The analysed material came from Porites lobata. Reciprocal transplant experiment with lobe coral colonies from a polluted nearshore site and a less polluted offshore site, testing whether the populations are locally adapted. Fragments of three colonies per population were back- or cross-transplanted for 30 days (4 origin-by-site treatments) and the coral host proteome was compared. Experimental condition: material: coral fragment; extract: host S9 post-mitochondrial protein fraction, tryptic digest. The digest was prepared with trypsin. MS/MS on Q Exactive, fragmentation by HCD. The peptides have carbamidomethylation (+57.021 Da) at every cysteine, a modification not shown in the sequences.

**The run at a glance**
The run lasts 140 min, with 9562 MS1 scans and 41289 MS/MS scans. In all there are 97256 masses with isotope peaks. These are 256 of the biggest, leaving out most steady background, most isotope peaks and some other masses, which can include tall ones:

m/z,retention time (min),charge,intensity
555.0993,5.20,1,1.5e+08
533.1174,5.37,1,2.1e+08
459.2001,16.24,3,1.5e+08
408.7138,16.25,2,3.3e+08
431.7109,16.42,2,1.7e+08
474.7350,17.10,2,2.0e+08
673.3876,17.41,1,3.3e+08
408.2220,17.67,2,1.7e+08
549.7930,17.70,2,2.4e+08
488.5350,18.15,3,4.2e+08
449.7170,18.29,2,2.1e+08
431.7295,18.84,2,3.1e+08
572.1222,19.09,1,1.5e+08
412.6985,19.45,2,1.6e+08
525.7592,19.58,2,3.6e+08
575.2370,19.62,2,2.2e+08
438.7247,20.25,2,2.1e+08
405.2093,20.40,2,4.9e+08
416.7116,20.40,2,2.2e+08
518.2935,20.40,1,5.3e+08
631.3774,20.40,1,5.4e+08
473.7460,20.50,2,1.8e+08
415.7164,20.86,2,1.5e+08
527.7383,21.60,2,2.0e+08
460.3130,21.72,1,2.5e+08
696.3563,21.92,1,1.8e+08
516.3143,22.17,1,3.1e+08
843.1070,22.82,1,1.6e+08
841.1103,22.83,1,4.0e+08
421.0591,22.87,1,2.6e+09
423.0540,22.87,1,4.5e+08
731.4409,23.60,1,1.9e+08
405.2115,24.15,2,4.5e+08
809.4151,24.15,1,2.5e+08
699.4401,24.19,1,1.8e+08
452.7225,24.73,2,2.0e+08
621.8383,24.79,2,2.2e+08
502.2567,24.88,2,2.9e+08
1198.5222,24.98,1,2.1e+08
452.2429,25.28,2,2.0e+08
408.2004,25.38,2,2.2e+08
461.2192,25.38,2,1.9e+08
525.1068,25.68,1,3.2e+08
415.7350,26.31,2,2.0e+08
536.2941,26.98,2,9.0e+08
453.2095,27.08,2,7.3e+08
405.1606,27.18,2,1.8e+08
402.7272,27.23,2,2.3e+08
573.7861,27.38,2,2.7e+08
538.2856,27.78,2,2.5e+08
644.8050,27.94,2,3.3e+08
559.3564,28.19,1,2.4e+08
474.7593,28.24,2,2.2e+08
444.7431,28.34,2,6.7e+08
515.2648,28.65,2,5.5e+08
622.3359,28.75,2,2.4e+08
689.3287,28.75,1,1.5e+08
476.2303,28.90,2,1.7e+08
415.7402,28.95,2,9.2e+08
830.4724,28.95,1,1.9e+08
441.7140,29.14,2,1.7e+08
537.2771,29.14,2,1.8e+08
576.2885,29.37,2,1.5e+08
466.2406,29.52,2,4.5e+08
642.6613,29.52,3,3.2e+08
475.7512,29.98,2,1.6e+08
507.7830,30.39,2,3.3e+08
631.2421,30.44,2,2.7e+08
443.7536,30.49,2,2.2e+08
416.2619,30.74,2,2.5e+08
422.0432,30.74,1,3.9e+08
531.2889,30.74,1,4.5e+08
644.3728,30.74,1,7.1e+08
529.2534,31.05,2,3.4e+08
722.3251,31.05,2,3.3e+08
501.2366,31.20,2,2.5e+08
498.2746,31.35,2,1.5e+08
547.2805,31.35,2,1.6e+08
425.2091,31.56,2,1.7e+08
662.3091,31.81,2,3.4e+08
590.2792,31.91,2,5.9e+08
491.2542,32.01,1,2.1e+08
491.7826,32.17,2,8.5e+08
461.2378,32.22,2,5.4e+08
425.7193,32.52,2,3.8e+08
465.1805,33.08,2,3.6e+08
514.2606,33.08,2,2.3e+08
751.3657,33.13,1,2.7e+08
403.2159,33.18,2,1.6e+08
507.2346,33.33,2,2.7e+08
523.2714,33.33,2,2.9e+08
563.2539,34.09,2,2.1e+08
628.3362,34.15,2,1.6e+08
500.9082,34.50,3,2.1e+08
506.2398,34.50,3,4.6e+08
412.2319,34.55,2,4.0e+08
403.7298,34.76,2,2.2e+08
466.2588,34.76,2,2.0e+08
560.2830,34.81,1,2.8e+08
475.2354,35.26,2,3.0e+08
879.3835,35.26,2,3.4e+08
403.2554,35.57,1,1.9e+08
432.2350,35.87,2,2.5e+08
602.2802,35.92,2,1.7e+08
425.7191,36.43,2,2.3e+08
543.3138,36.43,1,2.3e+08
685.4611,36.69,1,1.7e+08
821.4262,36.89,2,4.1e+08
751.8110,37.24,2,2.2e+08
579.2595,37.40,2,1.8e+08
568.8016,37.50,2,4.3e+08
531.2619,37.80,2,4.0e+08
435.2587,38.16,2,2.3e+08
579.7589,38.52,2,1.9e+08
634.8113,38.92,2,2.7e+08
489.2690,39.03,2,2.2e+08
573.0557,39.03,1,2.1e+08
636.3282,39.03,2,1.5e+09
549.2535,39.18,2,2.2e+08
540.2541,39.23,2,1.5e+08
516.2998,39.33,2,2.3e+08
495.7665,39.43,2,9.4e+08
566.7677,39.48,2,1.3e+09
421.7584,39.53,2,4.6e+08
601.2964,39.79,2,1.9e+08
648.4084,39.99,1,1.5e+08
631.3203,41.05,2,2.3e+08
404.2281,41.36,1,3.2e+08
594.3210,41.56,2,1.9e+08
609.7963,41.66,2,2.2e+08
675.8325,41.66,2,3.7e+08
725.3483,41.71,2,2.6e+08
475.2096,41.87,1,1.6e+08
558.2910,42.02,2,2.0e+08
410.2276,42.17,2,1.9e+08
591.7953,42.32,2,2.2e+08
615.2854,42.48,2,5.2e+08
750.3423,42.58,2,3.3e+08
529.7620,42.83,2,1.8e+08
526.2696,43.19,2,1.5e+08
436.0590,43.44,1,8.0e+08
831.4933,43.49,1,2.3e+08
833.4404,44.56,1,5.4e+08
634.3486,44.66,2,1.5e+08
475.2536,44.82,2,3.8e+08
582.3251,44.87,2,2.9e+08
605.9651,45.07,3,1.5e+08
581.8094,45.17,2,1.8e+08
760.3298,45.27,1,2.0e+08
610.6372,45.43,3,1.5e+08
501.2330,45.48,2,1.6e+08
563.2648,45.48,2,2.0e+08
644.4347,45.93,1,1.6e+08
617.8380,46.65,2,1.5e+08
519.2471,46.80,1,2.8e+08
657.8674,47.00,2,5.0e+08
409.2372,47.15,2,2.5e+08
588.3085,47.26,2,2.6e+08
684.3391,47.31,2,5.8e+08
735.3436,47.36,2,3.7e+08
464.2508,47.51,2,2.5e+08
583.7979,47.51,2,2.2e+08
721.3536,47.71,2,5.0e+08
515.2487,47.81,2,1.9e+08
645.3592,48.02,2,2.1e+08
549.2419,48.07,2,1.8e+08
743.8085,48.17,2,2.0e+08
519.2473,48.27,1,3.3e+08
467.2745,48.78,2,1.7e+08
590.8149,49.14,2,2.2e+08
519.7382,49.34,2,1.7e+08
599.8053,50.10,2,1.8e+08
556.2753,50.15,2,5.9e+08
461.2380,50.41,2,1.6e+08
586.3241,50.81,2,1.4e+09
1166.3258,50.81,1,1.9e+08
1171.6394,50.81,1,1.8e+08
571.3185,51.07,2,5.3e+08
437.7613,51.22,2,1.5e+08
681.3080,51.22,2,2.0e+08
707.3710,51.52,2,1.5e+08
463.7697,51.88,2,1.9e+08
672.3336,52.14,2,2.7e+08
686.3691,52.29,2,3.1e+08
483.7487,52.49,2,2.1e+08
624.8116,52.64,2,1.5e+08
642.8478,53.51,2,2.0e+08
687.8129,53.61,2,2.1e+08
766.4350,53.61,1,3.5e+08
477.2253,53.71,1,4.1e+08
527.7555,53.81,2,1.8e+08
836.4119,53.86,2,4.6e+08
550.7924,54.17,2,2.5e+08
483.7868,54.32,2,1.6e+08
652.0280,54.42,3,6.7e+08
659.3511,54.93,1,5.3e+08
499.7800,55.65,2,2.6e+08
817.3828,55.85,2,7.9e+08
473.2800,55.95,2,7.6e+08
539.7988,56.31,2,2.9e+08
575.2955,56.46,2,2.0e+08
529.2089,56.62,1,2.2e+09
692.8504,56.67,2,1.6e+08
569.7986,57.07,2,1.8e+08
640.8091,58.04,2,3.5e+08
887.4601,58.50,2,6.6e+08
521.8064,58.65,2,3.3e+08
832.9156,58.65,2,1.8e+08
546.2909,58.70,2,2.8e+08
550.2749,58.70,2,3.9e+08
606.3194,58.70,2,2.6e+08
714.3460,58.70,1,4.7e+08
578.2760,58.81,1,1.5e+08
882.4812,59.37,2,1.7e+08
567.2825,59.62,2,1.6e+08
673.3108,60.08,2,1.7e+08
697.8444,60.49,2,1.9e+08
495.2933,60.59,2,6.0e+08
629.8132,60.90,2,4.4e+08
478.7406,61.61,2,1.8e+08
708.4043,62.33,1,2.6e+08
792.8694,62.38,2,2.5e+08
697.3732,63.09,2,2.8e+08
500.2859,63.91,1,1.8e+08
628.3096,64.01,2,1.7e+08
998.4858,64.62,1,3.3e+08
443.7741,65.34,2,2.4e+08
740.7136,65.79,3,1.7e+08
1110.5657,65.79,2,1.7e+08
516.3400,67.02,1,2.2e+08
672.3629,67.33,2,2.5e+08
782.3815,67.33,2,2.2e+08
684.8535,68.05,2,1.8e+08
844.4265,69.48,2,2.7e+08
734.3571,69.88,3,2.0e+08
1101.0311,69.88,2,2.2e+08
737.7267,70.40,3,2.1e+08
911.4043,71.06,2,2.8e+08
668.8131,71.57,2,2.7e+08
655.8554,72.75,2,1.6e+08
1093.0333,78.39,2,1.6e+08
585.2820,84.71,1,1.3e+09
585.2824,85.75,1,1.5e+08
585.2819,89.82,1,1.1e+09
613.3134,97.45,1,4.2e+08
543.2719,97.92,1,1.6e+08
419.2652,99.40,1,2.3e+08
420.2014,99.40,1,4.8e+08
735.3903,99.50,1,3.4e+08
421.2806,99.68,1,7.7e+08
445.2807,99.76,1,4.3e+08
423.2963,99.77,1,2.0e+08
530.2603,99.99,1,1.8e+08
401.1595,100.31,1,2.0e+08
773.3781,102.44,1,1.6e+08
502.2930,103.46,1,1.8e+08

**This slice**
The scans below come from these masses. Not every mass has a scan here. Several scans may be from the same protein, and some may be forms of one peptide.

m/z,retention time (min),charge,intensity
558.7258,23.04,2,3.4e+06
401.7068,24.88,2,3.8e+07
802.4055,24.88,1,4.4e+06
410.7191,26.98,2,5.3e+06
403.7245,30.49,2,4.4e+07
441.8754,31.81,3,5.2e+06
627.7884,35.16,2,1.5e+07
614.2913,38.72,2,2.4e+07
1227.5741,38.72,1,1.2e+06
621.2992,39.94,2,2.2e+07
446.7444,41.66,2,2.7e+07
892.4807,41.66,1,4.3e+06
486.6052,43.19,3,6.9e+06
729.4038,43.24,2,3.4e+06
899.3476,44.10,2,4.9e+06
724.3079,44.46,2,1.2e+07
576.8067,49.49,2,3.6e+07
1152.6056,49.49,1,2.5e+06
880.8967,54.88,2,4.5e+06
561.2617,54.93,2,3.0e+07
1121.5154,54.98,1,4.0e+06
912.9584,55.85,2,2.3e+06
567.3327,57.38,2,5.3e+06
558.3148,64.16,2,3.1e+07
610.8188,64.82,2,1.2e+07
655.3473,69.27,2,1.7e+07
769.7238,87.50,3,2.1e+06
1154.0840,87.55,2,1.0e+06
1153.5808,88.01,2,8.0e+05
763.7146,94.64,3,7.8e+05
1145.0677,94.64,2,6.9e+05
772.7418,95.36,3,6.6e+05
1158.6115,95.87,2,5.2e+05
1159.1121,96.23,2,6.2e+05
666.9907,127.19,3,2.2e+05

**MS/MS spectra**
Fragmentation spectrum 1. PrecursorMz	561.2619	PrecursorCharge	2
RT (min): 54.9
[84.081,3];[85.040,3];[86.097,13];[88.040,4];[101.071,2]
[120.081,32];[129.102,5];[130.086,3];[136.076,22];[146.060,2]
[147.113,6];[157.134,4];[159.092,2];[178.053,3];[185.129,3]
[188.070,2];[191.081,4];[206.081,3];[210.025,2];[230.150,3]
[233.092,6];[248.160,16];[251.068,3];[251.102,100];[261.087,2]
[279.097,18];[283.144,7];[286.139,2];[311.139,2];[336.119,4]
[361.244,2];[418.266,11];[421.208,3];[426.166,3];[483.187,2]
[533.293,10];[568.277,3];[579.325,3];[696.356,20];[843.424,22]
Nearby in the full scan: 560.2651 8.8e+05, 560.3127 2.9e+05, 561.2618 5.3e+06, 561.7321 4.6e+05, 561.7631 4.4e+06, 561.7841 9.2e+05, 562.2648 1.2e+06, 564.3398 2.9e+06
Peaks accounted for:
84.081 imm K-NH3
86.097 imm L/I
88.040 a1
120.081 imm F
129.102 y1-H2O
130.086 y1-NH3
136.076 imm Y
147.113 y1
230.150 y2-H2O
248.160 y2
251.102 a2
261.087 b2-H2O
279.097 b2
283.144 int YF-CO
286.139 int DGI
311.139 int YF
336.119 int YDG
361.244 y3
418.266 y4
426.166 b3
483.187 int FYDG
533.293 y5
696.356 y6
843.424 y7
Rank 1: DYFYDGITK, almost certain, 99%

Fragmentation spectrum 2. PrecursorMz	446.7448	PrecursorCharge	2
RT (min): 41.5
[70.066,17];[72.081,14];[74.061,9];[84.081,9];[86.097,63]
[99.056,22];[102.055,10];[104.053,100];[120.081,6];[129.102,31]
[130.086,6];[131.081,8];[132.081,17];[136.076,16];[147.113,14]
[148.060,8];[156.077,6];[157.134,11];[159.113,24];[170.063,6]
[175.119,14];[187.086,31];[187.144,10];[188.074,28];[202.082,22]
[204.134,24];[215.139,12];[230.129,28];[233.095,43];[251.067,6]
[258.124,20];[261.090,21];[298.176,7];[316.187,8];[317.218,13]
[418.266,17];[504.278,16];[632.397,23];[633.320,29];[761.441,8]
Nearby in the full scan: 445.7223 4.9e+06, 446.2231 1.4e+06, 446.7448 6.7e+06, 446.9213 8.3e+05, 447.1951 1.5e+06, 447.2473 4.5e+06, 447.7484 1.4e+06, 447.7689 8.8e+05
Peaks accounted for:
74.061 imm T
84.081 imm K-NH3
86.097 imm L/I
102.055 imm E
104.053 imm M
129.102 y1-H2O
130.086 y1-NH3
147.113 y1
187.144 int TI-CO
204.134 y2
215.139 int TI
233.095 a2
261.090 b2
298.176 int TIT-H2O
316.187 int TIT
317.218 y3
418.266 y4
632.397 y6
761.441 y7
Rank 1: METITIGK, almost certain, 99%

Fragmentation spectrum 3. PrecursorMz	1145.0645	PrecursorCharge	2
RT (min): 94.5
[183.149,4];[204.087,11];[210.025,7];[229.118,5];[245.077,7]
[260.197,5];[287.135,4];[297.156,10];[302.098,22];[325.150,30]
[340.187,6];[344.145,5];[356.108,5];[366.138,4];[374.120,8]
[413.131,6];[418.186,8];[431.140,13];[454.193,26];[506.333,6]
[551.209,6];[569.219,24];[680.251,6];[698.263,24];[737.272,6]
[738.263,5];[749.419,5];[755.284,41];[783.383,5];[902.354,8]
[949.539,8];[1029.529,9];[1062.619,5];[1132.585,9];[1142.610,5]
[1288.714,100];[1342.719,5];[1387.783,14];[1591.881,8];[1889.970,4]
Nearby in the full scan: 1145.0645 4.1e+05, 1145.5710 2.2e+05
Peaks accounted for:
229.118 int VE
245.077 int ED
260.197 y2
297.156 a3
302.098 int DEG
325.150 b3
340.187 int PEL
344.145 int VED
356.108 int EDE-H2O
374.120 int EDE
431.140 int EDEG
454.193 b4
506.333 y4
551.209 b5-H2O
569.219 b5
680.251 b6-H2O
698.263 b6
737.272 b7-H2O
738.263 b7-NH3
749.419 y6
755.284 b7
902.354 b8
949.539 y8
1062.619 y9
1288.714 y11
1387.783 y12
1591.881 y14
Rank 1: [-17.0265]-QNVEDEGFVPELSLNEFVIK, almost certain, 99%

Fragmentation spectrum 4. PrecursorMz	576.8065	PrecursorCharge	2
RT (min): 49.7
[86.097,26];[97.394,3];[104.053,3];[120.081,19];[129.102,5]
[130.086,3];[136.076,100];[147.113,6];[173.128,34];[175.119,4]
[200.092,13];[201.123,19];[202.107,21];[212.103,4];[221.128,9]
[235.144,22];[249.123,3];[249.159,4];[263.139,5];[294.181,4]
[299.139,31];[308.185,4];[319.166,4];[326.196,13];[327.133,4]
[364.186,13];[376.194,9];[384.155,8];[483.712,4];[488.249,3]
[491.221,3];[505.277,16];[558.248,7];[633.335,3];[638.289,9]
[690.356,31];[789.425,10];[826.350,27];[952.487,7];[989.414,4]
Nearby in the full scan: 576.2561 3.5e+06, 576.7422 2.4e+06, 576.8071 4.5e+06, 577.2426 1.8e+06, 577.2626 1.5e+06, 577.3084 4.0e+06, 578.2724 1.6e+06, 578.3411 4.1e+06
Peaks accounted for:
86.097 imm L/I
120.081 imm F
129.102 y1-H2O
130.086 y1-NH3
136.076 imm Y
147.113 y1
173.128 a2
201.123 b2
212.103 int PN
235.144 int YV-CO
263.139 int YV
294.181 y2
364.186 b3
488.249 y4-NH3
505.277 y4
633.335 y6
690.356 y7
789.425 y8
952.487 y9
Rank 1: SIYVGGAPNFK, almost certain, 99%

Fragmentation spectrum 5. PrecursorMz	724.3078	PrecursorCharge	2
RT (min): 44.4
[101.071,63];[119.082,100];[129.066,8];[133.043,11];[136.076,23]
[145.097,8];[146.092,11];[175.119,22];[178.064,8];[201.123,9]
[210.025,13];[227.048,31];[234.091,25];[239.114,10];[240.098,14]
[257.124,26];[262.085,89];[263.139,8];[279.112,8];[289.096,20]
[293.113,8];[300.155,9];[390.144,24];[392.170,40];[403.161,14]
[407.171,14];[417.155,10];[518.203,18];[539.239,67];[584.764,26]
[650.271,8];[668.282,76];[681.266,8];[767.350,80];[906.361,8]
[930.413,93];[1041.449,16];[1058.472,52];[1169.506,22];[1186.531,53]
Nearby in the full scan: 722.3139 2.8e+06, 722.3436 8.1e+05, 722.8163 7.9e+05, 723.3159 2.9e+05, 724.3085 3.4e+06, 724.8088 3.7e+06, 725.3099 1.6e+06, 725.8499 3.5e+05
Peaks accounted for:
101.071 imm Q
133.043 imm C(cam)
136.076 imm Y
175.119 y1
234.091 a2
257.124 int QQ
262.085 b2
263.139 int YV
289.096 int CQ
390.144 b3
392.170 y3
417.155 int CQQ
518.203 b4
539.239 y4
584.764 y9-H2O++
650.271 y5-H2O
668.282 y5
681.266 b5
767.350 y6
930.413 y7
1041.449 y8-NH3
1058.472 y8
1169.506 y9-NH3
1186.531 y9
Rank 1: TCQQYVEFGCR, almost certain, 99%

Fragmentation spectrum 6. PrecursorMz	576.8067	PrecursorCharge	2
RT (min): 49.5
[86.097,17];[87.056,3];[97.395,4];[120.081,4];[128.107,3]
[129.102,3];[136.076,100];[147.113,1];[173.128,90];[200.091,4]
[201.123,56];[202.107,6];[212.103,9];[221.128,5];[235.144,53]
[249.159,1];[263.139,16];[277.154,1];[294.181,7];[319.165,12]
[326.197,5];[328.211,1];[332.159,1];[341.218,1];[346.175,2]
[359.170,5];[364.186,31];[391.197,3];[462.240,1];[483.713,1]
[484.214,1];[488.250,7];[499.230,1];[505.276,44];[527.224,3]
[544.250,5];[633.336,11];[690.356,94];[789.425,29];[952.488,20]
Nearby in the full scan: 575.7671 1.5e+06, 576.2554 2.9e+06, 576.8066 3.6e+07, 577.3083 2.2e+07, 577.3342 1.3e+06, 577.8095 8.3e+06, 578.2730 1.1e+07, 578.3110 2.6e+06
The same precursor as scan 4 and at about the same time. The peaks in common include scan 4's b3, y1, y2, y4, y6, y7, y8 and y9.
Peaks accounted for:
86.097 imm L/I
87.056 imm N
120.081 imm F
129.102 y1-H2O
136.076 imm Y
147.113 y1
173.128 a2
201.123 b2
212.103 int PN
235.144 int YV-CO
263.139 int YV
277.154 y2-NH3
294.181 y2
346.175 b3-H2O
359.170 int PNF
364.186 b3
391.197 y3-NH3
488.250 y4-NH3
505.276 y4
633.336 y6
690.356 y7
789.425 y8
952.488 y9
Rank 1: SIYVGGAPNFK, almost certain, 99%

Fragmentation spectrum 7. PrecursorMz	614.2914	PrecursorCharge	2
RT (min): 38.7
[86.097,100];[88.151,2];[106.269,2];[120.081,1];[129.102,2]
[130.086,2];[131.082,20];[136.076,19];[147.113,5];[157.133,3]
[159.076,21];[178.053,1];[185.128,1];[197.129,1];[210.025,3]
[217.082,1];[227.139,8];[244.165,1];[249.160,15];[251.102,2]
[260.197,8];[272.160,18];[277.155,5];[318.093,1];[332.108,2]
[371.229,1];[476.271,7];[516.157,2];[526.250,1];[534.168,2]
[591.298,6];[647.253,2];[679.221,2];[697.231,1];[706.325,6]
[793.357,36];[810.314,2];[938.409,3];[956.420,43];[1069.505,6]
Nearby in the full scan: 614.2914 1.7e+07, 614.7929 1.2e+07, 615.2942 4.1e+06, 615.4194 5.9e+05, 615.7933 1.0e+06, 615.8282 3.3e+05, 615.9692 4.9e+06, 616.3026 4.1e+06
Peaks accounted for:
86.097 imm L/I
129.102 y1-H2O
130.086 y1-NH3
131.082 a2
136.076 imm Y
147.113 y1
157.133 int AI-CO
159.076 b2
185.128 int AI
217.082 int SE
244.165 a3
249.160 int IY-CO
251.102 int YS
260.197 y2
272.160 b3
277.155 int IY
318.093 int SDD
332.108 int DSE
371.229 y3-H2O
476.271 y4
526.250 y9-H2O++
591.298 y5
706.325 y6
793.357 y7
938.409 y8-H2O
956.420 y8
1069.505 y9
Rank 1: SAIYSDDSELK, almost certain, 99%

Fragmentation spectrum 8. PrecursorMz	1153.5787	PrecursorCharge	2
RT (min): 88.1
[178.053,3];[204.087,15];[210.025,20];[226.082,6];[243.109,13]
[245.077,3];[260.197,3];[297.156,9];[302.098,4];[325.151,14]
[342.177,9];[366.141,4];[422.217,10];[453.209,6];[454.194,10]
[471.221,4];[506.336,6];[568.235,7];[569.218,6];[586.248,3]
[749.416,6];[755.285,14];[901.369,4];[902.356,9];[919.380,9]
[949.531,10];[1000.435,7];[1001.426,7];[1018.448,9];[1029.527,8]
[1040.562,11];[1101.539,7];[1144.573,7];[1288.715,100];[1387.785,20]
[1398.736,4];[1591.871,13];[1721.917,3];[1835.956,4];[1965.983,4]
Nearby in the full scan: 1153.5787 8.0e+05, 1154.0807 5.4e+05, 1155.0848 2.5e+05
Compared with scan 3, this peptide measures about 17.03 Da heavier. Recurring here: that scan's y2, y4, y6, y8, y11, y12 and y14. Shifted by that mass: scan 3's b3 to 342.177, b4 to 471.221, b5 to 586.248, b8 to 919.380.
Peaks accounted for:
226.082 b2-NH3
243.109 b2
245.077 int ED
260.197 y2
302.098 int DEG
325.151 b3-NH3
342.177 b3
453.209 b4-H2O
454.194 b4-NH3
471.221 b4
506.336 y4
568.235 b5-H2O
569.218 b5-NH3
586.248 b5
749.416 y6
755.285 b7-NH3
901.369 b8-H2O
902.356 b8-NH3
919.380 b8
949.531 y8
1000.435 b9-H2O
1001.426 b9-NH3
1018.448 b9
1144.573 precursor-H2O++
1288.715 y11
1387.785 y12
1591.871 y14
1835.956 y16
Rank 1: QNVEDEGFVPELSLNEFVIK, almost certain, 99%

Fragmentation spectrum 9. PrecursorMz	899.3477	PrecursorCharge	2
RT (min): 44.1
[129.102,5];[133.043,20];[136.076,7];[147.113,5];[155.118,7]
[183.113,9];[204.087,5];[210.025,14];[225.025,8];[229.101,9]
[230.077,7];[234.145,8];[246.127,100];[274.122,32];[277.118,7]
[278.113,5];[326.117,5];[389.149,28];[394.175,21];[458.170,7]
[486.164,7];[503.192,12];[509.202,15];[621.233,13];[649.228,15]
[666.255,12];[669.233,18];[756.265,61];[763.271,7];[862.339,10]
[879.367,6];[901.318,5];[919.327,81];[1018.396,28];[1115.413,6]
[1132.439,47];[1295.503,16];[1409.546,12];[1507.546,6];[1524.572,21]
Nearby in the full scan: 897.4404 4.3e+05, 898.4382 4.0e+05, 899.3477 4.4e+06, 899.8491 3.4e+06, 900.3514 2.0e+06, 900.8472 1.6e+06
Peaks accounted for:
129.102 y1-H2O
133.043 a1
136.076 imm Y
147.113 y1
230.077 int DN
234.145 y2
246.127 a2
274.122 b2
278.113 int NY
389.149 b3
394.175 y3
486.164 b4-NH3
503.192 b4
509.202 y4
649.228 b5-NH3
666.255 b5
669.233 y5
756.265 y6
763.271 b6-NH3
862.339 b7-NH3
879.367 b7
901.318 y7-H2O
919.327 y7
1018.396 y8
1115.413 y9-NH3
1132.439 y9
1295.503 y10
1409.546 y11
1507.546 y12-NH3
1524.572 y12
Rank 1: CLDNYNVYSCDCSK, almost certain, 99%

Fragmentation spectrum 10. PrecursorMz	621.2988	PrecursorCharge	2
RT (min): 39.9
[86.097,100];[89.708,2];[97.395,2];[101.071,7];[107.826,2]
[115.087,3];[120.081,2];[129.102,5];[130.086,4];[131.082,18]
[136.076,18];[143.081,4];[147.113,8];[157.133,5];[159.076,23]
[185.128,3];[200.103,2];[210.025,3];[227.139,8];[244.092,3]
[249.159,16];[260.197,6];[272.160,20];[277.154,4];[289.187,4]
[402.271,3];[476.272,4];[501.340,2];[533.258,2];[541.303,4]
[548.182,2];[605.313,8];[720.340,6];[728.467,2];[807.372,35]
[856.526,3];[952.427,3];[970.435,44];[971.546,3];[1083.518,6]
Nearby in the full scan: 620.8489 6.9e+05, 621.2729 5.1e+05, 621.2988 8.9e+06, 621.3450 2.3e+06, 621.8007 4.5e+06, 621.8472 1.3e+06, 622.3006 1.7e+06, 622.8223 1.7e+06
Peaks accounted for: no assignments
Rank 1: no confident match

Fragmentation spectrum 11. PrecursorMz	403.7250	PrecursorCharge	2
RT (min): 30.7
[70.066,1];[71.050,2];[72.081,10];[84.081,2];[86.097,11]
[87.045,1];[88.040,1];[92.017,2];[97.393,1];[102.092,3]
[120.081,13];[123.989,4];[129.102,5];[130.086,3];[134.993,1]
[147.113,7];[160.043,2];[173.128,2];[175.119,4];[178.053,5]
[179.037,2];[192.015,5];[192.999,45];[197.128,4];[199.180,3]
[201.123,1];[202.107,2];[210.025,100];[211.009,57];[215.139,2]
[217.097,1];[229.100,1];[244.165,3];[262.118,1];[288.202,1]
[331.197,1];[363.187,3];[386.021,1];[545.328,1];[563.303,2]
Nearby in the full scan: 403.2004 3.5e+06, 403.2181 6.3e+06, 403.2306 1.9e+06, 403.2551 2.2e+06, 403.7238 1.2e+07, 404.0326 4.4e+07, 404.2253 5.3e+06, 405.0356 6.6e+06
Peaks accounted for:
70.066 imm P
84.081 imm K-NH3
86.097 imm L/I
120.081 imm F
129.102 y1-H2O
130.086 y1-NH3
147.113 y1
244.165 y2
262.118 b2
331.197 y3
545.328 y5
Rank 1: FNTLSPK, about even, 60%

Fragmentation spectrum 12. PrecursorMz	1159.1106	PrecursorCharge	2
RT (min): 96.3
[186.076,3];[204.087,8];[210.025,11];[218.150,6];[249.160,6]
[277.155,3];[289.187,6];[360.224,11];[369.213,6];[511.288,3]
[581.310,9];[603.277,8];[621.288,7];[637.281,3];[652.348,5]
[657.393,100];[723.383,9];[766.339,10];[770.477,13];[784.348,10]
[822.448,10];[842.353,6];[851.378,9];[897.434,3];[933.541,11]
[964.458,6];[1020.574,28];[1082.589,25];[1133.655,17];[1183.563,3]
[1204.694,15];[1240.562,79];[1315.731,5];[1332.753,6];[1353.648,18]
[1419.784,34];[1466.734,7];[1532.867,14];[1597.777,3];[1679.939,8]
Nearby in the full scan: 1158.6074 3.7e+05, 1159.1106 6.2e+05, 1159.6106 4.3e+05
Peaks accounted for:
218.150 y2
249.160 a2
277.155 b2
289.187 y3
360.224 y4
369.213 int PSLA
511.288 int PSLAAA
637.281 b6
657.393 y7
766.339 b7-H2O
770.477 y8
784.348 b7
897.434 b8
933.541 y9
1020.574 y10
1133.655 y11
1183.563 b11
1204.694 y12
1315.731 y13-NH3
1332.753 y13
1419.784 y14
1532.867 y15
1679.939 y16
Rank 1: LYSSDAFISQAISYIPSLAAAK isolated at M+1, almost certain, 99%

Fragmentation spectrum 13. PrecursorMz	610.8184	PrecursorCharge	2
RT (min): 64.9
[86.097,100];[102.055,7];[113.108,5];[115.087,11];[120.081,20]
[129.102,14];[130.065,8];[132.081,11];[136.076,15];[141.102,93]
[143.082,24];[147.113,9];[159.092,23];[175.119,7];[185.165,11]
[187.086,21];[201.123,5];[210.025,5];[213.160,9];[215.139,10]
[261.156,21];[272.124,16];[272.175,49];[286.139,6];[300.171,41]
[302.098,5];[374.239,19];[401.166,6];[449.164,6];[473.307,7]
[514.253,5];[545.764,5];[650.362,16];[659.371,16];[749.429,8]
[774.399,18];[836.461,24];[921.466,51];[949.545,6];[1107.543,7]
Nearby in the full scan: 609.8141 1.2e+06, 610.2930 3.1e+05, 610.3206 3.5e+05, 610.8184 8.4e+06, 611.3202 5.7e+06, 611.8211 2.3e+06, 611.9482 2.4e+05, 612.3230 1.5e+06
Peaks accounted for:
86.097 imm L/I
102.055 imm E
120.081 imm F
129.102 y1-H2O
147.113 y1
159.092 imm W
185.165 int VL-CO
213.160 int VL
261.156 y2
272.175 a2
286.139 int GEV
300.171 b2
302.098 int DGE
374.239 y3
401.166 int DGEV
449.164 int FDGE
473.307 y4
545.764 y9-NH3++
659.371 y6
774.399 y7
921.466 y8
1107.543 y9
Rank 1: IWFDGEVLNK, almost certain, 99%

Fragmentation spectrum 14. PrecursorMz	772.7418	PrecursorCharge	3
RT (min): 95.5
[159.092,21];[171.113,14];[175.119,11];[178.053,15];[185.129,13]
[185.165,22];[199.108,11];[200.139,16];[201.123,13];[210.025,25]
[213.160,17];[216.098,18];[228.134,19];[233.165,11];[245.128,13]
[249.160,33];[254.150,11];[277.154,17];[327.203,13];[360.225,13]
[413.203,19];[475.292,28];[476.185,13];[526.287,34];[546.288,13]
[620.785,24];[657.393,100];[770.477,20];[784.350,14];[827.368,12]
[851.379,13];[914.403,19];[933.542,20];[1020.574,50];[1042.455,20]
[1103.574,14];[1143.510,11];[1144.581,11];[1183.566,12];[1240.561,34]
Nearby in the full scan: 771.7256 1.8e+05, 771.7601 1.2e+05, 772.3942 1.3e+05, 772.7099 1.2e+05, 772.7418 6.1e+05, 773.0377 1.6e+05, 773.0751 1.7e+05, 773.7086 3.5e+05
Peaks accounted for:
200.139 y2-H2O
201.123 y2-NH3
249.160 a2
277.154 b2
327.203 int LAAA
360.225 y4
657.393 y7
770.477 y8
784.350 b7
933.542 y9
1020.574 y10
1183.566 b11
Rank 1: LYSSDAFISQAISYIPSLAAAK, highly likely, 90%
Looks chimeric with: LAMQEFMLLPTGASSFSEAMR (3+, m/z 773.04): y1 175.119, b2 185.129, y7 827.368, b7 851.379, y8 914.403, y11 1143.510, y12 1240.561

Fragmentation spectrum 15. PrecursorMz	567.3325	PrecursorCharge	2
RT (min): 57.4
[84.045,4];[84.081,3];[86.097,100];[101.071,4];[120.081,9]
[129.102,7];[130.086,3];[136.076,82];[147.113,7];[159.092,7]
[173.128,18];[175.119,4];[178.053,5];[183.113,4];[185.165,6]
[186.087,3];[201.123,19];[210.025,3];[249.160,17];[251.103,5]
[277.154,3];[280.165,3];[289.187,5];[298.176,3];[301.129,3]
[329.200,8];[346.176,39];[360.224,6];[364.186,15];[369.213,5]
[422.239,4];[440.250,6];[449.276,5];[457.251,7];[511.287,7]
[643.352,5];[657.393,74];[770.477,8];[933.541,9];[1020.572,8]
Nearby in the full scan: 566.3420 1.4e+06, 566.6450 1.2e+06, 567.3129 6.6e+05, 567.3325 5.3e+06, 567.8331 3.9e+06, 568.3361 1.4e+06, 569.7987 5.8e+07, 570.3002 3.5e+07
Compared with scan 14, the neutral mass is about 1182.55 Da lighter. Shared peaks include scan 14's y4, y7, y8, y9 and y10.
Peaks accounted for:
84.081 imm K-NH3
86.097 imm L/I
129.102 y1-H2O
130.086 y1-NH3
136.076 imm Y
147.113 y1
173.128 a2
183.113 b2-H2O
201.123 b2
249.160 int YI-CO
251.103 int SY
277.154 int YI
280.165 int IPS-H2O
289.187 y3
298.176 int IPS
329.200 y7++
346.176 b3-H2O
360.224 y4
364.186 b3
369.213 int PSLA
440.250 int PSLAA
511.287 int PSLAAA
657.393 y7
770.477 y8
933.541 y9
1020.572 y10
Rank 1: ISYIPSLAAAK, almost certain, 99%

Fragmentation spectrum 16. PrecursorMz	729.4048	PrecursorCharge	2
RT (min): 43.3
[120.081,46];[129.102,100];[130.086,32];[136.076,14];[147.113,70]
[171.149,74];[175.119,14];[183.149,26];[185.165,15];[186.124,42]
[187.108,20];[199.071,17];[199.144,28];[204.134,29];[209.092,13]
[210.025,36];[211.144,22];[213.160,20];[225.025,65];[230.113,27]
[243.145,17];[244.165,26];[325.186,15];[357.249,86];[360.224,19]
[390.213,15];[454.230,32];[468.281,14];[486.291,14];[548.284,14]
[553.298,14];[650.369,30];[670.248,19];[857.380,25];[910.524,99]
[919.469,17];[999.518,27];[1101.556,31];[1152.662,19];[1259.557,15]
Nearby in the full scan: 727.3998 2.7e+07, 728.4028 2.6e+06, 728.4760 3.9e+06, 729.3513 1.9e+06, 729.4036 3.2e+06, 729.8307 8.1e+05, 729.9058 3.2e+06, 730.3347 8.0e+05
Peaks accounted for:
120.081 imm F
129.102 y1-H2O
130.086 y1-NH3
147.113 y1
243.145 int GGK
357.249 y3
390.213 int FGGK
468.281 y4-H2O
486.291 y4
548.284 b6
650.369 y12++
910.524 y8
1101.556 b11
1152.662 y11
Rank 1: ASFGGKPEVVEPIK, highly likely, 90%

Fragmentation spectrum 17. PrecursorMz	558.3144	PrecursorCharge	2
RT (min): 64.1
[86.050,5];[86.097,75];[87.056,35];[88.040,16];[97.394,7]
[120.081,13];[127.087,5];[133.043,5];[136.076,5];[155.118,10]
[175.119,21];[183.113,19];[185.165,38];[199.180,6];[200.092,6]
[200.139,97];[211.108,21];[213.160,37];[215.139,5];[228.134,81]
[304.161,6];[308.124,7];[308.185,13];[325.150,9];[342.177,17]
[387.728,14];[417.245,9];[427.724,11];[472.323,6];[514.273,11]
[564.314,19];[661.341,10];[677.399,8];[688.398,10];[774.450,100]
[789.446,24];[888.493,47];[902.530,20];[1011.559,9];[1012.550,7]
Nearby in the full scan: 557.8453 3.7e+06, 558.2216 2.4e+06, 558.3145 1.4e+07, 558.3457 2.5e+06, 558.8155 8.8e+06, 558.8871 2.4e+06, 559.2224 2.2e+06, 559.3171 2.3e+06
Peaks accounted for:
86.097 imm L/I
87.056 a1
120.081 imm F
175.119 y1
200.139 a2
211.108 b2-NH3
228.134 b2
304.161 y2
325.150 b3-NH3
342.177 b3
387.728 y6++
417.245 y3
564.314 y4
677.399 y5
774.450 y6
888.493 y7
Rank 1: NLNPLFLER, almost certain, 99%

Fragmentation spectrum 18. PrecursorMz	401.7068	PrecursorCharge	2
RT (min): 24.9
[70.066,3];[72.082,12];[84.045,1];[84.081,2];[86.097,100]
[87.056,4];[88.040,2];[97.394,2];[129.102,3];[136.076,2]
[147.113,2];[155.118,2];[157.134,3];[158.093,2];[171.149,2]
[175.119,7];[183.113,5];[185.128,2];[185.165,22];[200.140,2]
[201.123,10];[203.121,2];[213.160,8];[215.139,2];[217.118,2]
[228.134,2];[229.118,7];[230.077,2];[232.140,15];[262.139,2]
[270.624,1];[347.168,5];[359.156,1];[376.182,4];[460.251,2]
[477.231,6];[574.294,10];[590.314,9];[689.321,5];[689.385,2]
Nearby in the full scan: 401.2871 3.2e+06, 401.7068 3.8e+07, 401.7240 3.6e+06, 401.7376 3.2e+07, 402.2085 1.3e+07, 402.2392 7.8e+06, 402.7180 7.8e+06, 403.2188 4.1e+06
Peaks accounted for:
86.097 imm L/I
87.056 imm N
88.040 imm D
158.093 y1-NH3
175.119 y1
200.140 int NL-CO
201.123 a2
228.134 int NL
229.118 b2
230.077 int DN
232.140 y2
347.168 y3
460.251 y4
574.294 y5
689.321 y6
Rank 1: LDNLDGR, almost certain, 99%

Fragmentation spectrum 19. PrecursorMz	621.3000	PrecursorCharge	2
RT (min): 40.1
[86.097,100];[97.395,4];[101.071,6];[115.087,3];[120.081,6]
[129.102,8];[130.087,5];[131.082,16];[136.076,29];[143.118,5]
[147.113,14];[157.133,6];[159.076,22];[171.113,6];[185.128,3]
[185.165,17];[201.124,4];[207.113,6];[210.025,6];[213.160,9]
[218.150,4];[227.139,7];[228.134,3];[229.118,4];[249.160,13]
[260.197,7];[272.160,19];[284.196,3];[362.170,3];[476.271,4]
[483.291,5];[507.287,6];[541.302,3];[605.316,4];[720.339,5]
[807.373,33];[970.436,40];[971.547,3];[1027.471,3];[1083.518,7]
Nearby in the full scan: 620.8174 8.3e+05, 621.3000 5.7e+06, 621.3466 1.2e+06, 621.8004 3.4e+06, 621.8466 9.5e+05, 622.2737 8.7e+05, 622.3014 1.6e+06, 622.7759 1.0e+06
Peaks accounted for: no assignments
Rank 1: unassigned

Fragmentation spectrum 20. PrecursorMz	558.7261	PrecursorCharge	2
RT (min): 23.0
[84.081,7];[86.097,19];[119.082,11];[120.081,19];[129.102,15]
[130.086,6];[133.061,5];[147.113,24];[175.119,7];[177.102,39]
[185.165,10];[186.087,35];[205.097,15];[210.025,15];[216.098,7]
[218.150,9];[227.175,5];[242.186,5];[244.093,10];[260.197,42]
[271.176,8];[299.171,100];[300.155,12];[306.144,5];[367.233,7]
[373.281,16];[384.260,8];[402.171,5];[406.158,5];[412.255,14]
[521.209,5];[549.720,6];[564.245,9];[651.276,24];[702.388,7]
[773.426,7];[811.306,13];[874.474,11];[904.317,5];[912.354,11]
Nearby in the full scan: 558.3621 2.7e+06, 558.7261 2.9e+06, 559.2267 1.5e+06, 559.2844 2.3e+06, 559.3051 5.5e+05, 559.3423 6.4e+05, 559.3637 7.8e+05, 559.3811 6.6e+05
Peaks accounted for:
84.081 imm K-NH3
120.081 imm F
129.102 y1-H2O
130.086 y1-NH3
147.113 y1
177.102 a2
205.097 b2
218.150 y2
306.144 b3
406.158 y7++
521.209 y9-H2O++
549.720 precursor-H2O++
564.245 y5
651.276 y6
811.306 y7
912.354 y8
Rank 1: GFTCSGCEAK, almost certain, 99%

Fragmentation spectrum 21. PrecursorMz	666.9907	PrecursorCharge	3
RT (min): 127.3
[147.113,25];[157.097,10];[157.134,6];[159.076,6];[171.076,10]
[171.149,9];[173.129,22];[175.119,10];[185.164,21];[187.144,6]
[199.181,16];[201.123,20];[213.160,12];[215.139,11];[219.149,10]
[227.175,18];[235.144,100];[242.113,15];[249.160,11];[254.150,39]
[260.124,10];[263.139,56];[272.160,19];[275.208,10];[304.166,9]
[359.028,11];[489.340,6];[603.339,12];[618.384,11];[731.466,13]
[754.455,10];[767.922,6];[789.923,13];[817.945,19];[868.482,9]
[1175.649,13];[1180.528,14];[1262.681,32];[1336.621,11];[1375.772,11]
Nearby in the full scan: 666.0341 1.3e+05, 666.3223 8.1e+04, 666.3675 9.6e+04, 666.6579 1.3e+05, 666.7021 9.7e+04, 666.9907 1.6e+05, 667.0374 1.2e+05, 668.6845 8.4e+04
Peaks accounted for:
147.113 y1
159.076 b2
254.150 b3-H2O
272.160 b3
1180.528 y9
1336.621 y11
Rank 1: GTLLYNGVDNEDYFHLK isolated at M+1, about even, 55%; alternatively GTLLYN[+0.9840]GVDNEDYFHLK, less likely, 20%

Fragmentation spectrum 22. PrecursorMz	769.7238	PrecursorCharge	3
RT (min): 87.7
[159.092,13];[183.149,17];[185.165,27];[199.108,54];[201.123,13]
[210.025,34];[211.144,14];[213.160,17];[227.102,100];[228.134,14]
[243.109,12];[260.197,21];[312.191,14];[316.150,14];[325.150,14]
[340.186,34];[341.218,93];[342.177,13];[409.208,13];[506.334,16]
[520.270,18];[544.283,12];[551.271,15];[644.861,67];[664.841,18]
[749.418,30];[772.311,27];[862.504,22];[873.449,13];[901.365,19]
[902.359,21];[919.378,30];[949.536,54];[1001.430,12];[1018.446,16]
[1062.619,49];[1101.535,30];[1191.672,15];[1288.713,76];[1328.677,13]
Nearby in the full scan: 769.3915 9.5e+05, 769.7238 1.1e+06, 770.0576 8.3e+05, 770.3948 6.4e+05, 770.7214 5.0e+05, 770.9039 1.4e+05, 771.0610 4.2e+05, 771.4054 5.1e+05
Peaks accounted for:
185.165 int VI-CO
199.108 int PE-CO
201.123 int LS
213.160 int VI
227.102 int PE
228.134 int LN
243.109 b2
260.197 y2
325.150 b3-NH3
340.186 int PEL
342.177 b3
506.334 y4
644.861 y11++
749.418 y6
772.311 b7
862.504 y7
901.365 b8-H2O
902.359 b8-NH3
919.378 b8
949.536 y8
1018.446 b9
1062.619 y9
1191.672 y10
1288.713 y11
Rank 1: QNVEDEGFVPELSLNEFVIK isolated at M+1, almost certain, 99%

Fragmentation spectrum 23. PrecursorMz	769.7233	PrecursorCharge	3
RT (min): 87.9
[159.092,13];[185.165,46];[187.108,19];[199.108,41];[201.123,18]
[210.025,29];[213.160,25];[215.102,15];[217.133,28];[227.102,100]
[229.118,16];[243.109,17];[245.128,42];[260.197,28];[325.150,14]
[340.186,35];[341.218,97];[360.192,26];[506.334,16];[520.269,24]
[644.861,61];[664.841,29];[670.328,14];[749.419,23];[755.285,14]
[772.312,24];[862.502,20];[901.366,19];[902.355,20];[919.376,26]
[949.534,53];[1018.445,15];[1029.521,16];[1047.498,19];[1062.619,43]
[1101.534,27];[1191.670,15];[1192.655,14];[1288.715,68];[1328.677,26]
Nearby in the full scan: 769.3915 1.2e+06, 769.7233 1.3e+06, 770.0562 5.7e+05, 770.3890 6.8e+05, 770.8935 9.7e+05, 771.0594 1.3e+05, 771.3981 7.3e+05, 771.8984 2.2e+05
Peaks accounted for:
243.109 b2
260.197 y2
325.150 b3-NH3
340.186 int PEL
506.334 y4
644.861 y11++
749.419 y6
755.285 b7-NH3
772.312 b7
862.502 y7
901.366 b8-H2O
902.355 b8-NH3
919.376 b8
949.534 y8
1018.445 b9
1062.619 y9
1191.670 y10
1288.715 y11
Rank 1: QNVEDEGFVPELSLNEFVIK isolated at M+1, almost certain, 99%

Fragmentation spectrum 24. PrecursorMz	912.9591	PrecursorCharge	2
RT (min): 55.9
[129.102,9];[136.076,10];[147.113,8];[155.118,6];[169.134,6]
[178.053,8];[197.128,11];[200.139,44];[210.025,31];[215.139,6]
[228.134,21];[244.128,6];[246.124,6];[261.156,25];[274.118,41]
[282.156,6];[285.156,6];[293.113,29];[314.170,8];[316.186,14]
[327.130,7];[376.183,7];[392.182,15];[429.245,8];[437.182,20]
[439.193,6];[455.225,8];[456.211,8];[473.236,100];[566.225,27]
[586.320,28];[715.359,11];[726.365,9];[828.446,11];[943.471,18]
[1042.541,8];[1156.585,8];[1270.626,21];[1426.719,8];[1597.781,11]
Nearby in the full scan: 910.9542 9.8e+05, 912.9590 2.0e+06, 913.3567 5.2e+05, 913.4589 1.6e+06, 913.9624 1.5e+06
Peaks accounted for:
129.102 y1-H2O
147.113 y1
200.139 a2
228.134 b2
244.128 y2-NH3
261.156 y2
285.156 b3
327.130 int PDN
376.183 y3
439.193 b5-NH3
455.225 y4-H2O
473.236 y4
586.320 y5
715.359 y6
828.446 y7
943.471 y8
1042.541 y9
1156.585 y10
1270.626 y11
1426.719 y13
1597.781 y15
Rank 1: NIGNGVNNVDLELPDNK, almost certain, 99%

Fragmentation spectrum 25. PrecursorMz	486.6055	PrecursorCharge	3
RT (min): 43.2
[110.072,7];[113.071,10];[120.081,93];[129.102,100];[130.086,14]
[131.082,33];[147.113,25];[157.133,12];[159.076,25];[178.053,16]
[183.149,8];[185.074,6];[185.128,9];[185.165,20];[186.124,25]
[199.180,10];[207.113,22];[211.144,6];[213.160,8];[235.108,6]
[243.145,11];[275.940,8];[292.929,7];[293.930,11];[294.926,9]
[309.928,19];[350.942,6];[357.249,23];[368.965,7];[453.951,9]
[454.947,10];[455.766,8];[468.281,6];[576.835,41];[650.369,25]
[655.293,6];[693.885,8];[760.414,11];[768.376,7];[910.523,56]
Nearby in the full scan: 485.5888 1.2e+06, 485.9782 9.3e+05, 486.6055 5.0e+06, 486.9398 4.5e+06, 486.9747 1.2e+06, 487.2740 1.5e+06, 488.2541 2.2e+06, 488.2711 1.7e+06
Same neutral mass as scan 16, at another charge and at about the same time. The peaks in common include scan 16's y1, y3, y8 and y12++.
Peaks accounted for:
120.081 imm F
129.102 y1-H2O
130.086 y1-NH3
131.082 a2
147.113 y1
159.076 b2
183.149 int PI-CO
186.124 int GK
207.113 int SF-CO
211.144 int PI
235.108 int SF
243.145 int GGK
357.249 y3
455.766 y8++
468.281 y4-H2O
576.835 y11++
650.369 y12++
693.885 y13++
910.523 y8
Rank 1: ASFGGKPEVVEPIK, highly likely, 90%

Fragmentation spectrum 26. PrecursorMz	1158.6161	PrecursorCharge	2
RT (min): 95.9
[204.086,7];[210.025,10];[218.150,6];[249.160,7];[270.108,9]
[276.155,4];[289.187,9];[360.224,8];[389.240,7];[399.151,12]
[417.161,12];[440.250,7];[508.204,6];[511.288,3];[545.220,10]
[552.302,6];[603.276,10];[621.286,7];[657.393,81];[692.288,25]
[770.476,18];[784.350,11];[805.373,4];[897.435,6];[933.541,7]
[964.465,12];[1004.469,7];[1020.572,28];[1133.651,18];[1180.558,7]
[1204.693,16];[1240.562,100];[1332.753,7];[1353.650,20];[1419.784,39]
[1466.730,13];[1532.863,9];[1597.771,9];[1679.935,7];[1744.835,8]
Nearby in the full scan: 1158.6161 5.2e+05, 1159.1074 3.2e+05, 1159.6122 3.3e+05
The same neutral mass as scan 14, at another charge and at about the same time. Recurring here: scan 14's b7, y4, y7, y8, y9 and y10.
Peaks accounted for:
218.150 y2
249.160 a2
289.187 y3
360.224 y4
440.250 int PSLAA
511.288 int PSLAAA
657.393 y7
770.476 y8
784.350 b7
897.435 b8
933.541 y9
1020.572 y10
1133.651 y11
1204.693 y12
1332.753 y13
1419.784 y14
1532.863 y15
1679.935 y16
Rank 1: LYSSDAFISQAISYIPSLAAAK, almost certain, 99%
Looks chimeric with: LAMQEFMLLPTGASSFSEAMR (2+, m/z 1159.05): b8 964.465, y12 1240.562, y13 1353.650, y14 1466.730, y15 1597.771, y16 1744.835

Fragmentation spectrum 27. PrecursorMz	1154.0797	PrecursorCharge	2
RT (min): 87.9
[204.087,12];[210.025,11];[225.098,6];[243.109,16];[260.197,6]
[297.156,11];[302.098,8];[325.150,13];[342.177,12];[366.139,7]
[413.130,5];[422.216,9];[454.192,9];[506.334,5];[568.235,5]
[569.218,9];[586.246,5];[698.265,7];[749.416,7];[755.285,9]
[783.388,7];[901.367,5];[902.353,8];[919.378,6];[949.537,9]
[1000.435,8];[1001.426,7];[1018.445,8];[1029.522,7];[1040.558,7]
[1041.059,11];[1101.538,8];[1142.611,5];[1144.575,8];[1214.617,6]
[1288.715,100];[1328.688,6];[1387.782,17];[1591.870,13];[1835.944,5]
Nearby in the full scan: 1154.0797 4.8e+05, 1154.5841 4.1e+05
Peaks accounted for:
225.098 b2-H2O
243.109 b2
260.197 y2
302.098 int DEG
325.150 b3-NH3
342.177 b3
454.192 b4-NH3
506.334 y4
568.235 b5-H2O
569.218 b5-NH3
586.246 b5
698.265 b6-NH3
749.416 y6
755.285 b7-NH3
901.367 b8-H2O
902.353 b8-NH3
919.378 b8
949.537 y8
1000.435 b9-H2O
1001.426 b9-NH3
1018.445 b9
1144.575 precursor-H2O++
1288.715 y11
1387.782 y12
1591.870 y14
1835.944 y16
Rank 1: QNVEDEGFVPELSLNEFVIK isolated at M+1, almost certain, 99%

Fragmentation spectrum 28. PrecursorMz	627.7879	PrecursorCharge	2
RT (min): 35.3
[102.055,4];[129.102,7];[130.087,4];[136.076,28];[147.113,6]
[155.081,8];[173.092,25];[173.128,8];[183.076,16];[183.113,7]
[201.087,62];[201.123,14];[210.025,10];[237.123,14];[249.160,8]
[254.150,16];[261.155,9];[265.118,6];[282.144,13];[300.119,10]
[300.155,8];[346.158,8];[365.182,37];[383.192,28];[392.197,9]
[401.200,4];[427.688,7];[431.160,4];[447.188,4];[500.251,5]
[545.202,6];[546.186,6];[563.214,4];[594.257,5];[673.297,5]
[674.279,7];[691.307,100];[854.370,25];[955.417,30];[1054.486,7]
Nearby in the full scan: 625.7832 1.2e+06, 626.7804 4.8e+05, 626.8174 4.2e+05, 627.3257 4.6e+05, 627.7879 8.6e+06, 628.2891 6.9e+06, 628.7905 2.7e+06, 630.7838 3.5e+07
Peaks accounted for:
102.055 a1
129.102 y1-H2O
130.087 y1-NH3
136.076 imm Y
147.113 y1
173.092 a2
173.128 int VT-CO
183.076 b2-H2O
183.113 int VT-H2O
201.087 b2
201.123 int VT
237.123 int TY-CO
261.155 y2
265.118 int TY
282.144 b3-H2O
300.119 int PSD
300.155 b3
346.158 y6++
383.192 b4-H2O
392.197 y3
401.200 b4
427.688 y7++
431.160 int PSDM
545.202 int PSDMN
594.257 y5
673.297 y6-H2O
674.279 y6-NH3
691.307 y6
854.370 y7
955.417 y8
1054.486 y9
Rank 1: EAVTYPSDMNK, almost certain, 99%

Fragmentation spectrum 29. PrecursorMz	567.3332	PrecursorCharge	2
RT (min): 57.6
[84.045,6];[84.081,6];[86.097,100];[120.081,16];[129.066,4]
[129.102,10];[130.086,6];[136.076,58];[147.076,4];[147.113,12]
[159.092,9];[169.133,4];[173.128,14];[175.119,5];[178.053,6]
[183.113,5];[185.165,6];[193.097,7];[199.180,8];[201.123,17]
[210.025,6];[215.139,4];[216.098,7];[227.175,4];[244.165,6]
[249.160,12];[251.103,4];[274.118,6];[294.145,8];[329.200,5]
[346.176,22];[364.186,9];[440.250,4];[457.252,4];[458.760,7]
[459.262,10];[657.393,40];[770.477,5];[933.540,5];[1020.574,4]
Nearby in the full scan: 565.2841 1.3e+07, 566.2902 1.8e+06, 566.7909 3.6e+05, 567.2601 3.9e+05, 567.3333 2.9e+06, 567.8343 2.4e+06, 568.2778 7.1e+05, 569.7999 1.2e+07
Same precursor as scan 15 and at about the same time. The peaks in common include scan 15's b2, b3, y1, y7, y7++, y8, y9 and y10.
Peaks accounted for:
84.081 imm K-NH3
86.097 imm L/I
129.102 y1-H2O
130.086 y1-NH3
136.076 imm Y
147.113 y1
173.128 a2
183.113 b2-H2O
201.123 b2
251.103 int SY
329.200 y7++
346.176 b3-H2O
364.186 b3
440.250 int PSLAA
458.760 y9-NH3++
459.262 b4-H2O
657.393 y7
770.477 y8
933.540 y9
1020.574 y10
Rank 1: ISYIPSLAAAK, almost certain, 99%

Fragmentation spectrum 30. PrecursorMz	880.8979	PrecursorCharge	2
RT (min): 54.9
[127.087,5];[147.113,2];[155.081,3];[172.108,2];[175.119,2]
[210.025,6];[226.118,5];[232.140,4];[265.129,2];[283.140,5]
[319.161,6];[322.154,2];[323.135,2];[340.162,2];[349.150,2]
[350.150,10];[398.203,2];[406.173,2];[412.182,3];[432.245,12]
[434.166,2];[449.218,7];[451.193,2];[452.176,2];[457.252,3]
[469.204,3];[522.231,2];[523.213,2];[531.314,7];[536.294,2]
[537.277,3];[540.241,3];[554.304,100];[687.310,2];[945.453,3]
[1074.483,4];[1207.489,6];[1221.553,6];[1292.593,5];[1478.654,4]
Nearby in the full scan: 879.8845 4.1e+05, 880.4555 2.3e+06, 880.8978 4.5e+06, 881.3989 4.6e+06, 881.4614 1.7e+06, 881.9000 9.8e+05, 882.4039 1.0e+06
Peaks accounted for:
127.087 a2
155.081 b2
175.119 y1
226.118 int PQ
232.140 y2
265.129 b3-H2O
283.140 b3
322.154 b4-H2O
323.135 b4-NH3
340.162 b4
412.182 int PQGE
451.193 b5-H2O
452.176 b5-NH3
457.252 y4
469.204 b5
522.231 b6-H2O
523.213 b6-NH3
537.277 y5-NH3
540.241 b6
554.304 y5
687.310 b7
1074.483 y9
1207.489 b11
1221.553 y10
1292.593 y11
1478.654 y13
Rank 1: GPQGEAFEEFDPPQGR, almost certain, 99%

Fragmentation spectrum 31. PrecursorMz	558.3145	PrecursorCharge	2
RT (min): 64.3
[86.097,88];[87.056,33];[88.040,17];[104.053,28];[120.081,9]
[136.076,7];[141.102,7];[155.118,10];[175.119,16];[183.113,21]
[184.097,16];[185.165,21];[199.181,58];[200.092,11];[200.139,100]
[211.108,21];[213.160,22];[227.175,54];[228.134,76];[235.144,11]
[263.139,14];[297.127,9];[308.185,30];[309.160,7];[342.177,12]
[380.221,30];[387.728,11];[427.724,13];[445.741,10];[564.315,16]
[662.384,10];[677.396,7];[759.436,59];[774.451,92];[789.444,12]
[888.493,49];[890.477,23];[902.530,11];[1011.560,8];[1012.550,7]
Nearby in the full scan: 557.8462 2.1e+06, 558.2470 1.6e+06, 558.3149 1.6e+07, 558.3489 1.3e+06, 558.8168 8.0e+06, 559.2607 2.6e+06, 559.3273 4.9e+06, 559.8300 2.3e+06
Same precursor as scan 17 and at about the same time. The peaks in common include scan 17's b2, b3, y1, y4, y5, y6, y6++ and y7.
Peaks accounted for:
86.097 imm L/I
87.056 a1
120.081 imm F
175.119 y1
200.139 a2
211.108 b2-NH3
228.134 b2
342.177 b3
387.728 y6++
564.315 y4
677.396 y5
774.451 y6
888.493 y7
Rank 1: NLNPLFLER, almost certain, 99%

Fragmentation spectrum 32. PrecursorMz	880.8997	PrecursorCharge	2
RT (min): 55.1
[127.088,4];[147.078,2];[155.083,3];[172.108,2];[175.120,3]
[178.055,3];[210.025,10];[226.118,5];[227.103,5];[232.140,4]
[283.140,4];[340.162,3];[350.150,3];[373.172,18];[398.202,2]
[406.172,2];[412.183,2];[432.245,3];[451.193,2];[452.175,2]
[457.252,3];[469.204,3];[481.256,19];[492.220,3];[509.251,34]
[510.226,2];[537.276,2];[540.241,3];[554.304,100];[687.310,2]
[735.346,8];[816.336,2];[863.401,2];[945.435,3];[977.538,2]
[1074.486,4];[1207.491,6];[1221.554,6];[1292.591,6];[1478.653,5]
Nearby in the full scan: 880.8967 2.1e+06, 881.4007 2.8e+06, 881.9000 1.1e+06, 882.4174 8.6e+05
Same precursor as scan 30 and at about the same time. The peaks in common include scan 30's y1, y2, y4, y5, y9, y10, y11 and y13.
Peaks accounted for:
127.088 a2
155.083 b2
175.120 y1
226.118 int PQ
232.140 y2
283.140 b3
340.162 b4
412.183 int PQGE
451.193 b5-H2O
452.175 b5-NH3
457.252 y4
469.204 b5
537.276 y5-NH3
540.241 b6
554.304 y5
687.310 b7
945.435 y8
1074.486 y9
1207.491 b11
1221.554 y10
1292.591 y11
1478.653 y13
Rank 1: GPQGEAFEEFDPPQGR, almost certain, 99%

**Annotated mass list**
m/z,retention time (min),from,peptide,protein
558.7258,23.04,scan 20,GFTCSGCEAK,Neurexin-4 (A0ABN8PK57)
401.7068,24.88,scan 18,LDNLDGR,Neurexin-4 (A0ABN8PK57)
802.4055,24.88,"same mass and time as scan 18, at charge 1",LDNLDGR,Neurexin-4 (A0ABN8PK57)
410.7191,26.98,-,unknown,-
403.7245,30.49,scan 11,FNTLSPK (uncertain),"Neurexin-4 (A0ABN8PK57), if the peptide is right"
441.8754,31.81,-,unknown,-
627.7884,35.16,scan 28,EAVTYPSDMNK,Neurexin-4 (A0ABN8PK57)
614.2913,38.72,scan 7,SAIYSDDSELK,Neurexin-4 (A0ABN8PK57)
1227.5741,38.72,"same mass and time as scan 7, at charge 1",SAIYSDDSELK,Neurexin-4 (A0ABN8PK57)
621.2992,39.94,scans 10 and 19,unknown,-
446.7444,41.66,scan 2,METITIGK,Neurexin-4 (A0ABN8PK57)
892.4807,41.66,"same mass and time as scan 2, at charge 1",METITIGK,Neurexin-4 (A0ABN8PK57)
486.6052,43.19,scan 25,ASFGGKPEVVEPIK,Neurexin-4 (A0ABN8PK57)
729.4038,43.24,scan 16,ASFGGKPEVVEPIK,Neurexin-4 (A0ABN8PK57)
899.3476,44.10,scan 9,CLDNYNVYSCDCSK,Neurexin-4 (A0ABN8PK57)
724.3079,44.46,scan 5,TCQQYVEFGCR,Neurexin-4 (A0ABN8PK57)
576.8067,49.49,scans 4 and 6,SIYVGGAPNFK,Neurexin-4 (A0ABN8PK57)
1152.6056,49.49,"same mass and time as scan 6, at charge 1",SIYVGGAPNFK,Neurexin-4 (A0ABN8PK57)
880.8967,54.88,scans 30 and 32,GPQGEAFEEFDPPQGR,Neurexin-4 (A0ABN8PK57)
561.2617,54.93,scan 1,DYFYDGITK,Neurexin-4 (A0ABN8PK57)
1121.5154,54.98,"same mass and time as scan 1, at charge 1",DYFYDGITK,Neurexin-4 (A0ABN8PK57)
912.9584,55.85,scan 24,NIGNGVNNVDLELPDNK,Neurexin-4 (A0ABN8PK57)
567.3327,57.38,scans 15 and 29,ISYIPSLAAAK,Neurexin-4 (A0ABN8PK57)
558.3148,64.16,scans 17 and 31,NLNPLFLER,Neurexin-4 (A0ABN8PK57)
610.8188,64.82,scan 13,IWFDGEVLNK,Uncharacterized protein (A0ABN8P1X6)
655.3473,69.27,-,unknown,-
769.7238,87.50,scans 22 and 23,QNVEDEGFVPELSLNEFVIK isolated at M+1,Uncharacterized protein (A0ABN8P1X6)
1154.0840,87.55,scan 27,QNVEDEGFVPELSLNEFVIK isolated at M+1,Uncharacterized protein (A0ABN8P1X6)
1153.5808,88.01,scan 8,QNVEDEGFVPELSLNEFVIK,Uncharacterized protein (A0ABN8P1X6)
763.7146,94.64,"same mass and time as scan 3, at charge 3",[-17.0265]-QNVEDEGFVPELSLNEFVIK,Uncharacterized protein (A0ABN8P1X6)
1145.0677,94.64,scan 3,[-17.0265]-QNVEDEGFVPELSLNEFVIK,Uncharacterized protein (A0ABN8P1X6)
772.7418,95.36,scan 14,LYSSDAFISQAISYIPSLAAAK,Neurexin-4 (A0ABN8PK57)
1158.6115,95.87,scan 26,LYSSDAFISQAISYIPSLAAAK,Neurexin-4 (A0ABN8PK57)
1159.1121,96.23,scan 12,LYSSDAFISQAISYIPSLAAAK isolated at M+1,Neurexin-4 (A0ABN8PK57)
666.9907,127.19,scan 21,GTLLYNGVDNEDYFHLK isolated at M+1 (uncertain),"Neurexin-4 (A0ABN8PK57), if the peptide is right"

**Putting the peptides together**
- Scans 1, 2, 4, 5, 6, 7, 9, 12, 14, 15, 16, 17, 18, 20, 24, 25, 26, 28, 29, 30, 31 and 32: 15 peptides of Neurexin-4 (PLOB_00044579, A0ABN8PK57). These scans cover residues 38-48, 154-164, 201-211, 406-415, 485-506, 514-524, 688-704, 727-742, 810-823, 906-921, 962-969 and 987-1009 of its 1133 residues. Scans 11 and 21 may belong here too.
- Scans 3, 8, 13, 22, 23 and 27: 2 peptides of Uncharacterized protein (PLOB_00034786, A0ABN8P1X6). These scans cover residues 88-107 and 529-538 of its 542 residues.